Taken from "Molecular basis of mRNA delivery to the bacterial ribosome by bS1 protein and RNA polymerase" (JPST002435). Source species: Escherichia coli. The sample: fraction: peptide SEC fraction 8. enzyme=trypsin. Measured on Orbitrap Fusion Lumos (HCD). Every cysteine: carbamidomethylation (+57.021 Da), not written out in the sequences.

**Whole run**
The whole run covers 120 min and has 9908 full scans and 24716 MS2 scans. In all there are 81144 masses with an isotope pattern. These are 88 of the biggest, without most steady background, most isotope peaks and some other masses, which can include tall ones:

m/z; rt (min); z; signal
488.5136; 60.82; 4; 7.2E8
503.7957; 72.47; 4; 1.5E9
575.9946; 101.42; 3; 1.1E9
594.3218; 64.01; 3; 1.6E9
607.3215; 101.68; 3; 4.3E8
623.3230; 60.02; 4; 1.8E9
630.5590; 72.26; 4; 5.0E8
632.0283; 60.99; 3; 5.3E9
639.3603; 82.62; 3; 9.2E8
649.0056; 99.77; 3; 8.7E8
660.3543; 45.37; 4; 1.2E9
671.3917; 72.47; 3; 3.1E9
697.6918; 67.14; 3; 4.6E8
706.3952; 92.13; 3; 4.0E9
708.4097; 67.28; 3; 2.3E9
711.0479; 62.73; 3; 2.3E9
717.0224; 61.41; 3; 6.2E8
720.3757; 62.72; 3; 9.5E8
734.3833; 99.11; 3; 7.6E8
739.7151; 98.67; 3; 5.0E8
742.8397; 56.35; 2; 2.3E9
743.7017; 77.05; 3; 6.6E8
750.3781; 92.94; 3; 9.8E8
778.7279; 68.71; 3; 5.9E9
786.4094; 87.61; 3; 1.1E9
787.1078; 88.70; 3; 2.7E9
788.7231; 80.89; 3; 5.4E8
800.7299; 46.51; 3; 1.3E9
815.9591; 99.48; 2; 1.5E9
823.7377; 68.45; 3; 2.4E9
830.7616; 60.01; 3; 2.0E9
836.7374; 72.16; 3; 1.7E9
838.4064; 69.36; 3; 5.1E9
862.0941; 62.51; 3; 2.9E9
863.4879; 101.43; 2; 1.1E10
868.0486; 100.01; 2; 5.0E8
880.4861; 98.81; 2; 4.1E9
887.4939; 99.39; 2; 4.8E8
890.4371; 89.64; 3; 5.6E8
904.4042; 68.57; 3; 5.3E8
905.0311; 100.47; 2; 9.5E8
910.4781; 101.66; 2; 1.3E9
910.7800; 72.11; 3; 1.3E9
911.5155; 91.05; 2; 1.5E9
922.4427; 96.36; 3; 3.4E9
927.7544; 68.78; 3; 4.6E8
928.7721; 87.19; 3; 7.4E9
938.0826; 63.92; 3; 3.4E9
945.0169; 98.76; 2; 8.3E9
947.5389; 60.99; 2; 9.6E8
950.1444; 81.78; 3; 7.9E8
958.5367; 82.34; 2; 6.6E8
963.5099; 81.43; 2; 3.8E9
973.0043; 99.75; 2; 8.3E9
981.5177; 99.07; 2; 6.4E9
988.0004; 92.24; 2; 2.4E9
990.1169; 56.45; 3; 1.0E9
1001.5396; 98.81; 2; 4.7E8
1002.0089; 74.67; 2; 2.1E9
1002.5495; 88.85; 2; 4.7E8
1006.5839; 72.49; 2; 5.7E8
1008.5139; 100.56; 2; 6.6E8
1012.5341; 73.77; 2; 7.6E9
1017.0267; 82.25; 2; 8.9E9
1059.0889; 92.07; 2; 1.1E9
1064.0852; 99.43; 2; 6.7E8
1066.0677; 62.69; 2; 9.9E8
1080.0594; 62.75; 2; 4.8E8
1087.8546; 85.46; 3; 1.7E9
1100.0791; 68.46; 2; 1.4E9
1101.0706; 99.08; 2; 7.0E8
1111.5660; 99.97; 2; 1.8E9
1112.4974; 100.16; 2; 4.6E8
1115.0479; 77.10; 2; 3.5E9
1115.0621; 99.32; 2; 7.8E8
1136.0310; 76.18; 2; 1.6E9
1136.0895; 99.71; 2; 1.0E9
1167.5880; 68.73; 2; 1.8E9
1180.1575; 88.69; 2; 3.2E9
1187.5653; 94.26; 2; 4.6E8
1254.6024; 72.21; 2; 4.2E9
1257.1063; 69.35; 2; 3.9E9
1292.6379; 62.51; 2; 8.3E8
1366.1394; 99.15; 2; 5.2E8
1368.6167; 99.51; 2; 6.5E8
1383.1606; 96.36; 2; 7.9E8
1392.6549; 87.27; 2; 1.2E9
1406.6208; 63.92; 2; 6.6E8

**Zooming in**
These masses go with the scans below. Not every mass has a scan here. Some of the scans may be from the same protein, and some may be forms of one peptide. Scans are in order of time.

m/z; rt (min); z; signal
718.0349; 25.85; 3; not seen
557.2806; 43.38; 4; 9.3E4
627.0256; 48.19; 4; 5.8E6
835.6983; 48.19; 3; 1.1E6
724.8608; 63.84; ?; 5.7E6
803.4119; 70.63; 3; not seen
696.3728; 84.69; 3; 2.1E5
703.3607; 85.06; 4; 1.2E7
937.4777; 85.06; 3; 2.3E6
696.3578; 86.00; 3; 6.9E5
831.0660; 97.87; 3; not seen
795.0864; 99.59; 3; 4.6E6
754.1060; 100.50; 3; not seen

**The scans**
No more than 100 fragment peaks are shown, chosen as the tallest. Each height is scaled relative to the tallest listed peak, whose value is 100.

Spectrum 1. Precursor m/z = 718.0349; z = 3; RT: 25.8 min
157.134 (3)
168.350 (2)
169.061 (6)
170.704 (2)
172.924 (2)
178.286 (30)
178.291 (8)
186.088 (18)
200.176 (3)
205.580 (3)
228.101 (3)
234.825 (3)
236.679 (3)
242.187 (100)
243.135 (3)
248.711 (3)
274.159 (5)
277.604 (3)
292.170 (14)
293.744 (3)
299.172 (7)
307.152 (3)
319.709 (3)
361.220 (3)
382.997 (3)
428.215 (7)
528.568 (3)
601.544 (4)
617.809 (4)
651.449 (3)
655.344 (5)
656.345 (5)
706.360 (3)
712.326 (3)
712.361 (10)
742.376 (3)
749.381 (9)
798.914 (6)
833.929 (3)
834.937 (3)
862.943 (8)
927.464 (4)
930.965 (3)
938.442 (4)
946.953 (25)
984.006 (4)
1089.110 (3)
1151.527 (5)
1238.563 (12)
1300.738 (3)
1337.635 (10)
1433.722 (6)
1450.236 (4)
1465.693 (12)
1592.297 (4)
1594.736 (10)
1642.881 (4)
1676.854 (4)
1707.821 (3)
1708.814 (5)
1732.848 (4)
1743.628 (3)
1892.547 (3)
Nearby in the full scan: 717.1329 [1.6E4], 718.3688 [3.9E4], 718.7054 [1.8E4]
Putative IDs: none found

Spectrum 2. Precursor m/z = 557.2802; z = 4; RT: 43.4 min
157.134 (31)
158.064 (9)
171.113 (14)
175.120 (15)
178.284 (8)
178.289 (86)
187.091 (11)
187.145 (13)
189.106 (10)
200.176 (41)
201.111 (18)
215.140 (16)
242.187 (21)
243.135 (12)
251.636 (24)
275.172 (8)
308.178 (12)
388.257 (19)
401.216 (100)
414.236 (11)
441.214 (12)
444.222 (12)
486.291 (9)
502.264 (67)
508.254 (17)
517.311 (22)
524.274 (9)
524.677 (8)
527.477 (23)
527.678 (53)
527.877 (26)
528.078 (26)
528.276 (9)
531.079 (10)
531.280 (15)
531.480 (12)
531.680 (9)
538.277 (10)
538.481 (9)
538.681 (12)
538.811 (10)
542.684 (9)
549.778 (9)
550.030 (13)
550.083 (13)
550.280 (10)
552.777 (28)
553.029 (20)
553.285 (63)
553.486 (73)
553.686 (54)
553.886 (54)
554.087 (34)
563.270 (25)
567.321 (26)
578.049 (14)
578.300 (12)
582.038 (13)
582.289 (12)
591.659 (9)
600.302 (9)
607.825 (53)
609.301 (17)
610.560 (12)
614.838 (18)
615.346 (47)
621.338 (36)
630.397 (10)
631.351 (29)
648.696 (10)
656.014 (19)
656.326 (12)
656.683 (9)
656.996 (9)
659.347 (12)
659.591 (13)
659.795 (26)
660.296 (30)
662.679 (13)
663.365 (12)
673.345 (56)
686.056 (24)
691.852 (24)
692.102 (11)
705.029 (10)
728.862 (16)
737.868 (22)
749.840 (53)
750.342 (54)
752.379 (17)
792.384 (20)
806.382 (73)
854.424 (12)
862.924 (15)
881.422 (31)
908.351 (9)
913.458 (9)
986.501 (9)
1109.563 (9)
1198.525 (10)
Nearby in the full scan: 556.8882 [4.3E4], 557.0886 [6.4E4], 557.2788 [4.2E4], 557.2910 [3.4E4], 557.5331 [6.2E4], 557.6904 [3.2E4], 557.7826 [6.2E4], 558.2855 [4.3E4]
Putative IDs: {"AAHEVLMEMGEKDGIITPER": "99%"}
Annotation: 175.120: y1, 401.216: y3, 201.111: y3^2, 502.264: y4, 251.636: y4^2, 615.346: y5, 308.178: y5^2, 607.825: y11^2, 673.345: y12^2, 737.868: y13^2, 508.254: b5, 621.338: b6, 752.379: b7, 881.422: b8, 441.214: b8^2, 1198.525: b11, 749.840: b14^2, 806.382: b15^2, 862.924: b16^2, 609.301: b17^3, 728.862: y13-H2O^2, 552.777: precursor-H2O^4, 553.029: precursor-NH3^4, 414.236: internal KDGI, 750.342: b14^2 M+1

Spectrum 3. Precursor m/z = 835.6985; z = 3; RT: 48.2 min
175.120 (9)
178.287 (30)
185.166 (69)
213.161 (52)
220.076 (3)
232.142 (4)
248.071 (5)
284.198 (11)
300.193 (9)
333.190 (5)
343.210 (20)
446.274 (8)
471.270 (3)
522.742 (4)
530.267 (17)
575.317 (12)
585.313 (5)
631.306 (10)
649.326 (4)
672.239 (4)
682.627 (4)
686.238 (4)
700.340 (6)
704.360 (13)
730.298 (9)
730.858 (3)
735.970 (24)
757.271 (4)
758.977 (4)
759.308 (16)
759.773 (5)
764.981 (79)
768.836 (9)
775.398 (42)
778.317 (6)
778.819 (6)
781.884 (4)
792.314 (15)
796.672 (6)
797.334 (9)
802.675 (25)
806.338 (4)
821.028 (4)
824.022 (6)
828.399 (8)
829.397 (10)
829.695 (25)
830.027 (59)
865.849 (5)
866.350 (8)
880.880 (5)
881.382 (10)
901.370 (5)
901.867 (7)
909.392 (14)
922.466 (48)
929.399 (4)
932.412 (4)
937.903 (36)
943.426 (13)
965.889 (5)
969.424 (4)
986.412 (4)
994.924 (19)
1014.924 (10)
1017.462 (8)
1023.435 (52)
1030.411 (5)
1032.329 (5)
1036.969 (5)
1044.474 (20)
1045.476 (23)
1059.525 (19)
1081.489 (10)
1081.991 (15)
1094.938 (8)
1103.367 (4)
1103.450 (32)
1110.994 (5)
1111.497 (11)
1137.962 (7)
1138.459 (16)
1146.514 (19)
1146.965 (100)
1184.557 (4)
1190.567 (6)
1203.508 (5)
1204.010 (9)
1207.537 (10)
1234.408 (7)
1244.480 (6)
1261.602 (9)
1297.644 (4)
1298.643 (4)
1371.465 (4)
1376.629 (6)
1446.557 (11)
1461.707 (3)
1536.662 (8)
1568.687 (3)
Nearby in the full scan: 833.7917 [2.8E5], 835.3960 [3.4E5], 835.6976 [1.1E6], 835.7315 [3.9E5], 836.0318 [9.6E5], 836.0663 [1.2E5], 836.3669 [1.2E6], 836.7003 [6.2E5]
Putative IDs: {"VLSCGNGGSHCDAMHFAEELTGR": "99%"}
Annotation: 175.120: y1, 232.142: y2, 333.190: y3, 446.274: y4, 575.317: y5, 704.360: y6, 775.398: y7, 922.466: y8, 1059.525: y9, 530.267: y9^2, 1190.567: y10, 1261.602: y11, 631.306: y11^2, 1376.629: y12, 1536.662: y13, 768.836: y13^2, 880.880: y15^2, 909.392: y16^2, 937.903: y17^2, 994.924: y18^2, 1023.435: y19^2, 1103.450: y20^2, 735.970: y20^3, 1146.965: y21^2, 764.981: y21^3, 1203.508: y22^2, 802.675: y22^3, 213.161: b2, 300.193: b3, 969.424: b10, 1244.480: b12, 1446.557: b14, 792.314: b15^2, 865.849: b16^2, 901.370: b17^2, 965.889: b18^2, 1030.411: b19^2, 986.412: y18-NH3^2, 1014.924: y19-NH3^2, 1094.938: y20-NH3^2, 1137.962: y21-H2O^2, 1138.459: y21-NH3^2, 185.166: a2, 829.695: precursor-H2O^3, 830.027: precursor-NH3^3, 220.076: internal SC-CO, 248.071: internal SC, 866.350: b16^2 M+1, 881.382: y15^2 M+1, 901.867: b17^2 M+1, 1204.010: y22^2 M+1
Apparently also in the isolation window: LVAMGGIGHTSCLYTDQDNQPAR, 3+, precursor 835.40. Ions: 284.198: b3, 343.210: y3, 471.270: y4, 585.313: y5, 700.340: y6, 828.399: y7, 943.426: y8, 1044.474: y9, 1184.557: b12, 1207.537: y10, 1297.644: b13

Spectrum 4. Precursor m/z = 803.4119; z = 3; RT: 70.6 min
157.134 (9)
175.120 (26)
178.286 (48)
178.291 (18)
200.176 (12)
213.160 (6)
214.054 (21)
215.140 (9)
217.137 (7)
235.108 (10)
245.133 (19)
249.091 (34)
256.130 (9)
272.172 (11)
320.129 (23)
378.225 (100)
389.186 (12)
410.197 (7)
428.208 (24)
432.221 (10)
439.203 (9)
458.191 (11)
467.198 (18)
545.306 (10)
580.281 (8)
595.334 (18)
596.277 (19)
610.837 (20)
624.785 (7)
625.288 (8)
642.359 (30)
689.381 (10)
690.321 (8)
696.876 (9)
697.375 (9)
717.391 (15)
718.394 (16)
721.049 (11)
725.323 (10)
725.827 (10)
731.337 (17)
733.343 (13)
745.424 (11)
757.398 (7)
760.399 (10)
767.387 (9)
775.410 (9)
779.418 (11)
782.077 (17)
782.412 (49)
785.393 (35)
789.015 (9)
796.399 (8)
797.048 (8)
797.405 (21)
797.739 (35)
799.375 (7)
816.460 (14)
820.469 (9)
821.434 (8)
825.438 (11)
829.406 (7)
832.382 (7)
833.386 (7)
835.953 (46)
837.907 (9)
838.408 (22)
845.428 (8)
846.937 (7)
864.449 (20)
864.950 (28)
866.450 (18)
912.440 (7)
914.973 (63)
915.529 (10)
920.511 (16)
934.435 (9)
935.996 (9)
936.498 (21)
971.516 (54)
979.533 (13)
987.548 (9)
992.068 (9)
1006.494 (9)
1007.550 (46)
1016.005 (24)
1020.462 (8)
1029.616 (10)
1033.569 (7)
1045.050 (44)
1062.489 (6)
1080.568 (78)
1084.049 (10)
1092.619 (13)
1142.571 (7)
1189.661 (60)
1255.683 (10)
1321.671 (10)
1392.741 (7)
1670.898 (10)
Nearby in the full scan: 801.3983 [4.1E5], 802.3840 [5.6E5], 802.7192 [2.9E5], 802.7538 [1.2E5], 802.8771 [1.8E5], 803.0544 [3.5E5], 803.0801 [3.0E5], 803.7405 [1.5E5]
Putative IDs: {"TM(+15.99)AFLTSTFHYLLSHPAIADR": "99%"}
Annotation: 175.120: y1, 545.306: y5, 642.359: y6, 779.418: y7, 866.450: y8, 979.533: y9, 1092.619: y10, 1255.683: y11, 1392.741: y12, 696.876: y12^2, 864.449: y15^2, 914.973: y16^2, 971.516: y17^2, 1045.050: y18^2, 1080.568: y19^2, 249.091: b2, 320.129: b3, 467.198: b4, 580.281: b5, 256.130: b3-CH4SO, 439.203: a4, 782.077: precursor-CH4SO^3, 797.405: precursor-H2O^3, 797.739: precursor-NH3^3, 697.375: y12^2 M+1, 864.950: y15^2 M+1

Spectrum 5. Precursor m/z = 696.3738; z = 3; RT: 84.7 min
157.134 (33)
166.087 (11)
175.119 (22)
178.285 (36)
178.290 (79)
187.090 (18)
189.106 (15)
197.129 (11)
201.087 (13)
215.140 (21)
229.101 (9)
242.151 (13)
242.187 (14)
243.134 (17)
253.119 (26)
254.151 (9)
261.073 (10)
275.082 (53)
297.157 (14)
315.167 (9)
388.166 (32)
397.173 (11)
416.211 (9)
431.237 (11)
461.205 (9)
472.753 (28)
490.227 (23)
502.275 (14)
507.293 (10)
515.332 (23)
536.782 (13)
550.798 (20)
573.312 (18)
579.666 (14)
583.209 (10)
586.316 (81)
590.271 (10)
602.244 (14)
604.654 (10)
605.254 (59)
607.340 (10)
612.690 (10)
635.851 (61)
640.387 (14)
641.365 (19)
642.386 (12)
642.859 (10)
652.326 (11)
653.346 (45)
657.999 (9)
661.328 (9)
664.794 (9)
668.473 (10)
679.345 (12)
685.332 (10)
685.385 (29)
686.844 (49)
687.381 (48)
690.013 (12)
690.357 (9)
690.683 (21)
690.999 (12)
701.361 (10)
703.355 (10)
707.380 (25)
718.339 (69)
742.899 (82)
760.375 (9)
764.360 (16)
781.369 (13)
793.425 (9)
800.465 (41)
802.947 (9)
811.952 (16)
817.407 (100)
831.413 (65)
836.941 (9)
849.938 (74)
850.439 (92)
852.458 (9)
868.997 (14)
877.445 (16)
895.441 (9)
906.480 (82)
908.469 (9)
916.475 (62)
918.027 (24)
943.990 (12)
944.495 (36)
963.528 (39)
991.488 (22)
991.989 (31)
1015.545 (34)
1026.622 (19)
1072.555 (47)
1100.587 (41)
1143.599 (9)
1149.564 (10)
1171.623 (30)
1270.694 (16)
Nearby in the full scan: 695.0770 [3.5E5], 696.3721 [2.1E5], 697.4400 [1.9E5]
Putative IDs: {"(-17.03)-QNHINLGAIQVVVLDEADR": "99%"}
Annotation: 175.119: y1, 490.227: y4, 605.254: y5, 718.339: y6, 817.407: y7, 916.475: y8, 1015.545: y9, 1143.599: y10, 590.271: b5, 703.355: b6, 760.375: b7, 831.413: b8, 416.211: b8^2, 944.495: b9, 472.753: b9^2, 1072.555: b10, 536.782: b10^2, 1171.623: b11, 586.316: b11^2, 1270.694: b12, 635.851: b12^2, 685.385: b13^2, 242.151: internal LGA

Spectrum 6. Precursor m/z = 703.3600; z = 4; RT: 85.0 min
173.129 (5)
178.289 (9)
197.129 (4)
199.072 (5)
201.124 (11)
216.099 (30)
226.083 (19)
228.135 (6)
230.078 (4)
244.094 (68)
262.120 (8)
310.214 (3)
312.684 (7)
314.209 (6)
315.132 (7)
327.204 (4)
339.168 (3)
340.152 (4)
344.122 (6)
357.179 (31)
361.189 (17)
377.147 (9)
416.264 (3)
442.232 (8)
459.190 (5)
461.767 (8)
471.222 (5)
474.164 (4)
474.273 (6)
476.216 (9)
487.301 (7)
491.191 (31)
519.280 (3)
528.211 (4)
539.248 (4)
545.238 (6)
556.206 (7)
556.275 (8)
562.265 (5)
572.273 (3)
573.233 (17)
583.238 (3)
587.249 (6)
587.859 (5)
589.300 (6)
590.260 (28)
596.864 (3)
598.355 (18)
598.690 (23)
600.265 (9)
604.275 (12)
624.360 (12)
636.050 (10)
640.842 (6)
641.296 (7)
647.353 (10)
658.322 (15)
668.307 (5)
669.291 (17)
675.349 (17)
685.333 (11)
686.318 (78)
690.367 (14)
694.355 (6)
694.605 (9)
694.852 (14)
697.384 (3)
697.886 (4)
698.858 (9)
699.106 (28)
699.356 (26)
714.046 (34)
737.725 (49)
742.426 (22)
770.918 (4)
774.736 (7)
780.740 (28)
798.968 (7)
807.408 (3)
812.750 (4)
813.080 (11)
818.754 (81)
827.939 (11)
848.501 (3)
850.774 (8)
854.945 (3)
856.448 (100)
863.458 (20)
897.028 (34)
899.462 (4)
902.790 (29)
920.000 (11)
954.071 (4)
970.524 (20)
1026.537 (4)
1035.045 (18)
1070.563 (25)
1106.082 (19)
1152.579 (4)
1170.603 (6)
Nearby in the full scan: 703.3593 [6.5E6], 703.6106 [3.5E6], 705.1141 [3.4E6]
Putative IDs: {"NELNEAAETLANFLKDDANIHAIQR": "99%"}
Annotation: 416.264: y3, 487.301: y4, 624.360: y5, 312.684: y5^2, 461.767: y8^2, 519.280: y9^2, 1152.579: y10, 640.842: y11^2, 697.384: y12^2, 770.918: y13^2, 827.939: y14^2, 863.458: y15^2, 920.000: y16^2, 970.524: y17^2, 647.353: y17^3, 1035.045: y18^2, 690.367: y18^3, 1070.563: y19^2, 714.046: y19^3, 1106.082: y20^2, 737.725: y20^3, 1170.603: y21^2, 780.740: y21^3, 818.754: y22^3, 856.448: y23^3, 899.462: y24^3, 244.094: b2, 357.179: b3, 471.222: b4, 600.265: b5, 854.945: y15-NH3^2, 1026.537: y18-NH3^2, 226.083: b2-H2O, 339.168: b3-H2O, 340.152: b3-NH3, 583.238: b5-NH3, 216.099: a2, 572.273: a5, 698.858: precursor-H2O^4, 699.106: precursor-NH3^4, 228.135: internal LN, 262.120: internal NF, 315.132: internal NEA, 697.886: y12^2 M+1, 699.356: precursor-NH3^4 M+1

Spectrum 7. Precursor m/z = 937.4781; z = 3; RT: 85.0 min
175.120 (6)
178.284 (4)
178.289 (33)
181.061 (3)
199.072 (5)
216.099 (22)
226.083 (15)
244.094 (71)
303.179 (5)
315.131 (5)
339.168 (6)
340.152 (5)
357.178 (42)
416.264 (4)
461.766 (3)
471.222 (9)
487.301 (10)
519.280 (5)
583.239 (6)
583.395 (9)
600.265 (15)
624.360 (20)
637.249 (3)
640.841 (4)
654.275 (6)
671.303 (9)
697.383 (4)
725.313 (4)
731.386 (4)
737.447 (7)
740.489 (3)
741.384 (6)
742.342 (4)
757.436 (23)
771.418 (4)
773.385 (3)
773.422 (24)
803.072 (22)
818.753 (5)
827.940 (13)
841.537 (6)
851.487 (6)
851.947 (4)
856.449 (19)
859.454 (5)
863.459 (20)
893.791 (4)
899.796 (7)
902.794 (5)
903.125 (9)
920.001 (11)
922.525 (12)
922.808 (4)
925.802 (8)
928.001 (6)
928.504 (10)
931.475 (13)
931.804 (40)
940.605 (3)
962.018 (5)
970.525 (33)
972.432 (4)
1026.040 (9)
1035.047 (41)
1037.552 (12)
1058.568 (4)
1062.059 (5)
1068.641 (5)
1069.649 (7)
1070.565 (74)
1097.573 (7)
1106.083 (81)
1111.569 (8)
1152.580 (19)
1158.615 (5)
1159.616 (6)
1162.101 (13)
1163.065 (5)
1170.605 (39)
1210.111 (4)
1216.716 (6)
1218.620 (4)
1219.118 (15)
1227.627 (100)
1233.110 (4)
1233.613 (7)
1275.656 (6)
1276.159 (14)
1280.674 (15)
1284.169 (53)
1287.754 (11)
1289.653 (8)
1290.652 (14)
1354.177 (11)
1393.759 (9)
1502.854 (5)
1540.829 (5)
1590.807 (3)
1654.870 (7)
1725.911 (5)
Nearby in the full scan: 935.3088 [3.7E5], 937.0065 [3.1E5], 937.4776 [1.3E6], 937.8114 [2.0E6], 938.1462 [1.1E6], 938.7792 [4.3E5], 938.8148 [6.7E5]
The same neutral mass as scan 6, in a different charge state and at about the same time. The peaks in common include scan 6's y16^2, y17^2, y18^2, y19^2, y20^2, y21^2, y22^3 and y23^3.
Putative IDs: {"NELNEAAETLANFLKDDANIHAIQR": "99%"}
Annotation: 175.120: y1, 303.179: y2, 416.264: y3, 487.301: y4, 624.360: y5, 737.447: y6, 851.487: y7, 922.525: y8, 461.766: y8^2, 1037.552: y9, 519.280: y9^2, 1152.580: y10, 1280.674: y11, 640.841: y11^2, 1393.759: y12, 697.383: y12^2, 1540.829: y13, 1654.870: y14, 827.940: y14^2, 1725.911: y15, 863.459: y15^2, 920.001: y16^2, 970.525: y17^2, 1035.047: y18^2, 1070.565: y19^2, 1106.083: y20^2, 1170.605: y21^2, 1227.627: y22^2, 818.753: y22^3, 1284.169: y23^2, 856.449: y23^3, 244.094: b2, 357.178: b3, 471.222: b4, 600.265: b5, 671.303: b6, 742.342: b7, 972.432: b9, 962.018: y17-NH3^2, 1026.040: y18-H2O^2, 1062.059: y19-NH3^2, 1097.573: y20-NH3^2, 1162.101: y21-NH3^2, 1218.620: y22-H2O^2, 1219.118: y22-NH3^2, 1275.656: y23-NH3^2, 226.083: b2-H2O, 339.168: b3-H2O, 340.152: b3-NH3, 583.239: b5-NH3, 654.275: b6-NH3, 725.313: b7-NH3, 216.099: a2, 931.475: precursor-H2O^3, 931.804: precursor-NH3^3, 315.131: internal NEA, 1276.159: y23-NH3^2 M+1

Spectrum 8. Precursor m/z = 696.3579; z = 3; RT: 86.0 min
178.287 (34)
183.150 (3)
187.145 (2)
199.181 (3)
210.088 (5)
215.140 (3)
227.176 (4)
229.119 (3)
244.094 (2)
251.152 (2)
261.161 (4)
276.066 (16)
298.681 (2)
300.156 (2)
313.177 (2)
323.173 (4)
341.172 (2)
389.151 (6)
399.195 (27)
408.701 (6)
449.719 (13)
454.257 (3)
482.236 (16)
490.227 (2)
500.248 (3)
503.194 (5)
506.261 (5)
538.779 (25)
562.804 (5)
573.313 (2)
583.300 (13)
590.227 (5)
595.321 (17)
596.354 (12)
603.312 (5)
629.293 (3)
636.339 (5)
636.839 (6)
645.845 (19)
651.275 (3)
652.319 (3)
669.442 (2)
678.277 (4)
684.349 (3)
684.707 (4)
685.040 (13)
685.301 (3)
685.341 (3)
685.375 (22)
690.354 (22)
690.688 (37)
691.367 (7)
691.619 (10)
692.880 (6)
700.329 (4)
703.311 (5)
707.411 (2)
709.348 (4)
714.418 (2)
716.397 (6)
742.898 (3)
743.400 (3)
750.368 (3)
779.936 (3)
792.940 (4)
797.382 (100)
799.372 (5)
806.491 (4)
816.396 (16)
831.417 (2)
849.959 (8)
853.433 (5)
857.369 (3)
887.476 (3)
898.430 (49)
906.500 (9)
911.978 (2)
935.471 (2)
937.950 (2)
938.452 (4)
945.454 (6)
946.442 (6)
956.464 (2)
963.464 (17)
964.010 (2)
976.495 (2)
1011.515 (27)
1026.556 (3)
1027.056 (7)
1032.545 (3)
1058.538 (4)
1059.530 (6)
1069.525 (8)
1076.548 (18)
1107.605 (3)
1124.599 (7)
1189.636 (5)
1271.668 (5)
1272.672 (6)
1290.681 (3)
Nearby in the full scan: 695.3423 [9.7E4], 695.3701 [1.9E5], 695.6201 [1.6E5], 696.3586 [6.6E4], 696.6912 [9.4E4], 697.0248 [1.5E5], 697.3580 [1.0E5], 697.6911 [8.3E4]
Putative IDs: {"CDLNSILFLLTPAESHEK": "99%"}
Annotation: 500.248: y4, 629.293: y5, 700.329: y6, 797.382: y7, 399.195: y7^2, 898.430: y8, 449.719: y8^2, 1011.515: y9, 506.261: y9^2, 1124.599: y10, 562.804: y10^2, 1271.668: y11, 636.339: y11^2, 692.880: y12^2, 792.940: y14^2, 849.959: y15^2, 906.500: y16^2, 964.010: y17^2, 276.066: b2, 389.151: b3, 503.194: b4, 590.227: b5, 703.311: b6, 816.396: b7, 963.464: b8, 1076.548: b9, 1189.636: b10, 1290.681: b11, 482.236: y4-H2O, 685.301: b6-H2O, 799.372: b7-NH3, 945.454: b8-H2O, 946.442: b8-NH3, 1058.538: b9-H2O, 1059.530: b9-NH3, 1272.672: b11-H2O, 935.471: a8, 690.354: precursor-H2O^3, 690.688: precursor-NH3^3, 187.145: internal LT-CO, 199.181: internal IL-CO, 215.140: internal LT, 227.176: internal IL, 229.119: internal DL, 261.161: internal LF, 651.275: internal PAESHE, 636.839: y11^2 M+1

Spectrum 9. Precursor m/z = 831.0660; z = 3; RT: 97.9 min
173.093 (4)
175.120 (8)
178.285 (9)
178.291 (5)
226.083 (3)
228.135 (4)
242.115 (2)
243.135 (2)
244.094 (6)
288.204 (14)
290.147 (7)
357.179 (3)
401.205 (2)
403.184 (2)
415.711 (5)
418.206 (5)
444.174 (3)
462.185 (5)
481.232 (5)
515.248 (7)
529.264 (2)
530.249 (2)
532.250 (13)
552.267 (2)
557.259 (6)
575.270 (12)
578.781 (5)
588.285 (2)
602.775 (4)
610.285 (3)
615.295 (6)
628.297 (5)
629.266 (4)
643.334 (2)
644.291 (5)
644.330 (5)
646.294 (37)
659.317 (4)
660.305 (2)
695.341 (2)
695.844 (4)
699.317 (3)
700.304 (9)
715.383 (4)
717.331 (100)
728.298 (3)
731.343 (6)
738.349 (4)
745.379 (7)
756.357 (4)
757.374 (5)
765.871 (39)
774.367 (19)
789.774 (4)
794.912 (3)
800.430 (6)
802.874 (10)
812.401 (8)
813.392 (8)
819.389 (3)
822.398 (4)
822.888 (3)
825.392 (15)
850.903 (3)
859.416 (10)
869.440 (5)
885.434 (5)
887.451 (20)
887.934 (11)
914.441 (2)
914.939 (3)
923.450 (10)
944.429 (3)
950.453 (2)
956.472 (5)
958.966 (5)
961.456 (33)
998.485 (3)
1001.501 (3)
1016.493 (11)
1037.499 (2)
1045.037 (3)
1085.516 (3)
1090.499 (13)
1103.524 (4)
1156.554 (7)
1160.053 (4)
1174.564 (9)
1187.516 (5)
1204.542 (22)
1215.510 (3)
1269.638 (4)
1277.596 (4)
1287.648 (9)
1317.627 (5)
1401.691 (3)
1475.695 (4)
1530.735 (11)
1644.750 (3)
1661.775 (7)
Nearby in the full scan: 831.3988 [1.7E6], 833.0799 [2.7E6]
Putative IDs: {"ATSSDLAQIESALNEMIANNQDR": "99%"}
Annotation: 175.120: y1, 290.147: y2, 418.206: y3, 532.250: y4, 717.331: y6, 415.711: y7^2, 961.456: y8, 481.232: y8^2, 1090.499: y9, 1204.542: y10, 602.775: y10^2, 1317.627: y11, 659.317: y11^2, 1475.695: y13, 738.349: y13^2, 802.874: y14^2, 859.416: y15^2, 923.450: y16^2, 958.966: y17^2, 1160.053: y21^2, 173.093: b2, 462.185: b5, 575.270: b6, 774.367: b8, 887.451: b9, 1016.493: b10, 1103.524: b11, 1174.564: b12, 1287.648: b13, 1401.691: b14, 1530.735: b15, 1661.775: b16, 629.266: y5-NH3, 699.317: y6-H2O, 700.304: y6-NH3, 812.401: y7-H2O, 813.392: y7-NH3, 944.429: y8-NH3, 1187.516: y10-NH3, 850.903: y15-NH3^2, 914.441: y16-H2O^2, 914.939: y16-NH3^2, 950.453: y17-NH3^2, 242.115: b3-H2O, 444.174: b5-H2O, 557.259: b6-H2O, 628.297: b7-H2O, 756.357: b8-H2O, 869.440: b9-H2O, 998.485: b10-H2O, 1085.516: b11-H2O, 1156.554: b12-H2O, 1269.638: b13-H2O, 1644.750: b16-NH3, 825.392: precursor-NH3^3, 226.083: internal NE-H2O, 228.135: internal LN, 243.135: internal IE, 244.094: internal NE, 357.179: internal LNE, 401.205: internal IESA, 403.184: internal SSDL

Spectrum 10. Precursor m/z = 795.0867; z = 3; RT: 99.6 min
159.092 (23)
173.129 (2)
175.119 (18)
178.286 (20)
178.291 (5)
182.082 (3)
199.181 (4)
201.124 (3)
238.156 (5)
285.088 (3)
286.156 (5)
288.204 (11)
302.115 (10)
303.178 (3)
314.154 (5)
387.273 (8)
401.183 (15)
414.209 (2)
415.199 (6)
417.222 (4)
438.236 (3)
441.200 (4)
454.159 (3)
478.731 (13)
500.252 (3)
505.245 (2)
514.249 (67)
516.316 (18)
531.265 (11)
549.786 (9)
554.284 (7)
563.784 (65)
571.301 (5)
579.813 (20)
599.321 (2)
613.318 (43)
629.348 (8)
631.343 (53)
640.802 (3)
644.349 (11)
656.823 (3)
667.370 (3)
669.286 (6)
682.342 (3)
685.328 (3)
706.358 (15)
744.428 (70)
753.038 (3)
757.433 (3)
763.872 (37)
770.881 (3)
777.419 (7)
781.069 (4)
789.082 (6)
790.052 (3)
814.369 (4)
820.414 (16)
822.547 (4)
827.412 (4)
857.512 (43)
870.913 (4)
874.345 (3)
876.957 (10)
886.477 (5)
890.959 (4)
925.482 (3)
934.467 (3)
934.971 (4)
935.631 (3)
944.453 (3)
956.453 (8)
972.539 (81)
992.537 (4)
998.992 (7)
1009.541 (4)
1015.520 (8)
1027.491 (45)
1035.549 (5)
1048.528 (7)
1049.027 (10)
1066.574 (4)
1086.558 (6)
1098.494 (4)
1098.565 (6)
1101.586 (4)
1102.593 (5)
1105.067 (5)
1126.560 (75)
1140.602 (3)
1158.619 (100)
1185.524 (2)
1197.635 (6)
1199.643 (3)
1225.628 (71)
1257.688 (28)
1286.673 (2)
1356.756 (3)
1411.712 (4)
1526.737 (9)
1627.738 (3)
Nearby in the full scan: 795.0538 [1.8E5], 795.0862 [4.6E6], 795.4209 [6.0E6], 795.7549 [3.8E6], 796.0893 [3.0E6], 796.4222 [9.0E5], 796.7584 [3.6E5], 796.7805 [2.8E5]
Putative IDs: {"(+42.01)-MHITYDLPVIADDIIEAKQR": "70%"}
Annotation: 175.119: y1, 303.178: y2, 631.343: y5, 744.428: y6, 857.512: y7, 972.539: y8, 1158.619: y10, 579.813: y10^2, 1225.628: b10, 613.318: b10^2, 1411.712: b12, 706.358: b12^2, 1526.737: b13, 763.872: b13^2, 820.414: b14^2, 876.957: b15^2, 1105.067: b19^2, 286.156: y2-NH3, 1140.602: y10-H2O, 571.301: y10-NH3^2, 1197.635: a10, 789.082: precursor-H2O^3

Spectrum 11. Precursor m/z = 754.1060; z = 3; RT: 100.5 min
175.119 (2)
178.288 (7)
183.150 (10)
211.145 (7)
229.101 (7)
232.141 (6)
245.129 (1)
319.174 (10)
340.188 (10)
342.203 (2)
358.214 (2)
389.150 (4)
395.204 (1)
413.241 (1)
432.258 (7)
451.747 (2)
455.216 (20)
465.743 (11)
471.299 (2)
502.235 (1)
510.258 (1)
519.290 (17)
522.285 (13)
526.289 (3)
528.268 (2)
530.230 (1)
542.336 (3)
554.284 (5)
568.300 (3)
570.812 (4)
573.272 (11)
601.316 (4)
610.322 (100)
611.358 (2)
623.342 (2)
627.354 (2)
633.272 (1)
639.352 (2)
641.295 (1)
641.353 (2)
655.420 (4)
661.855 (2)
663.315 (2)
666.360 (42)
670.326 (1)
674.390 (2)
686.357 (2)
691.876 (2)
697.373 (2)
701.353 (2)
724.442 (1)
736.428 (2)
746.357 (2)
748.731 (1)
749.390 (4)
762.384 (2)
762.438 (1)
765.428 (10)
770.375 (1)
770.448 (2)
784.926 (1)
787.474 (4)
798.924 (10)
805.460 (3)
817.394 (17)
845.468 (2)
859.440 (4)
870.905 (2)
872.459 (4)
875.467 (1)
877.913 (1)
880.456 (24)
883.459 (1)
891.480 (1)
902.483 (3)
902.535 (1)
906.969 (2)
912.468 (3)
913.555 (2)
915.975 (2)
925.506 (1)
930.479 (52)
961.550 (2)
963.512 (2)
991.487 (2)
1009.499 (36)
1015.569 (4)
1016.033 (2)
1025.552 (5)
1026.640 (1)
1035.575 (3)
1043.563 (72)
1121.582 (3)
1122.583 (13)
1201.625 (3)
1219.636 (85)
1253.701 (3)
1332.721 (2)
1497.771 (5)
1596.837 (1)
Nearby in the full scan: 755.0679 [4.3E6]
Putative IDs: {"KTVFVPGLAILCGVFDALAIR": "55%"}
Annotation: 175.119: y1, 805.460: y7, 961.550: y9, 1121.582: y10, 913.555: b9, 1026.640: b10

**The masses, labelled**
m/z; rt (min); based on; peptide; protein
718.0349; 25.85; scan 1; unlabelled; -
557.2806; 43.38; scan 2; AAHEVLMEMGEKDGIITPER; ppx
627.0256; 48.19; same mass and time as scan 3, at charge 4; VLSCGNGGSHCDAMHFAEELTGR; gmhA
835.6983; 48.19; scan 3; VLSCGNGGSHCDAMHFAEELTGR; gmhA
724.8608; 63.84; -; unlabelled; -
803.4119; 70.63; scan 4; TM(+15.99)AFLTSTFHYLLSHPAIADR; rhlB
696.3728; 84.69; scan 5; (-17.03)-QNHINLGAIQVVVLDEADR; rhlB
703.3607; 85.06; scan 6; NELNEAAETLANFLKDDANIHAIQR; gmhA
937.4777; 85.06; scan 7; NELNEAAETLANFLKDDANIHAIQR; gmhA
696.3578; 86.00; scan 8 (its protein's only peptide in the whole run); CDLNSILFLLTPAESHEK; speC (rests on one peptide)
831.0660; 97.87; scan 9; ATSSDLAQIESALNEMIANNQDR; dgoR
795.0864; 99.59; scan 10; (+42.01)-MHITYDLPVIADDIIEAKQR (uncertain); -
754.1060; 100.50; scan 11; KTVFVPGLAILCGVFDALAIR (uncertain); ppx, if the peptide is right

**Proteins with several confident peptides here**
- Scans 3, 6 and 7: 2 peptides of Phosphoheptose isomerase (gmhA, P63225). These scans cover residues 8-32 and 47-69 of its 192 residues.
- Scans 4 and 5: 2 peptides of ATP-dependent RNA helicase RhlB (rhlB, P0A8J8). These scans cover residues 60-80 and 151-169 of its 421 residues.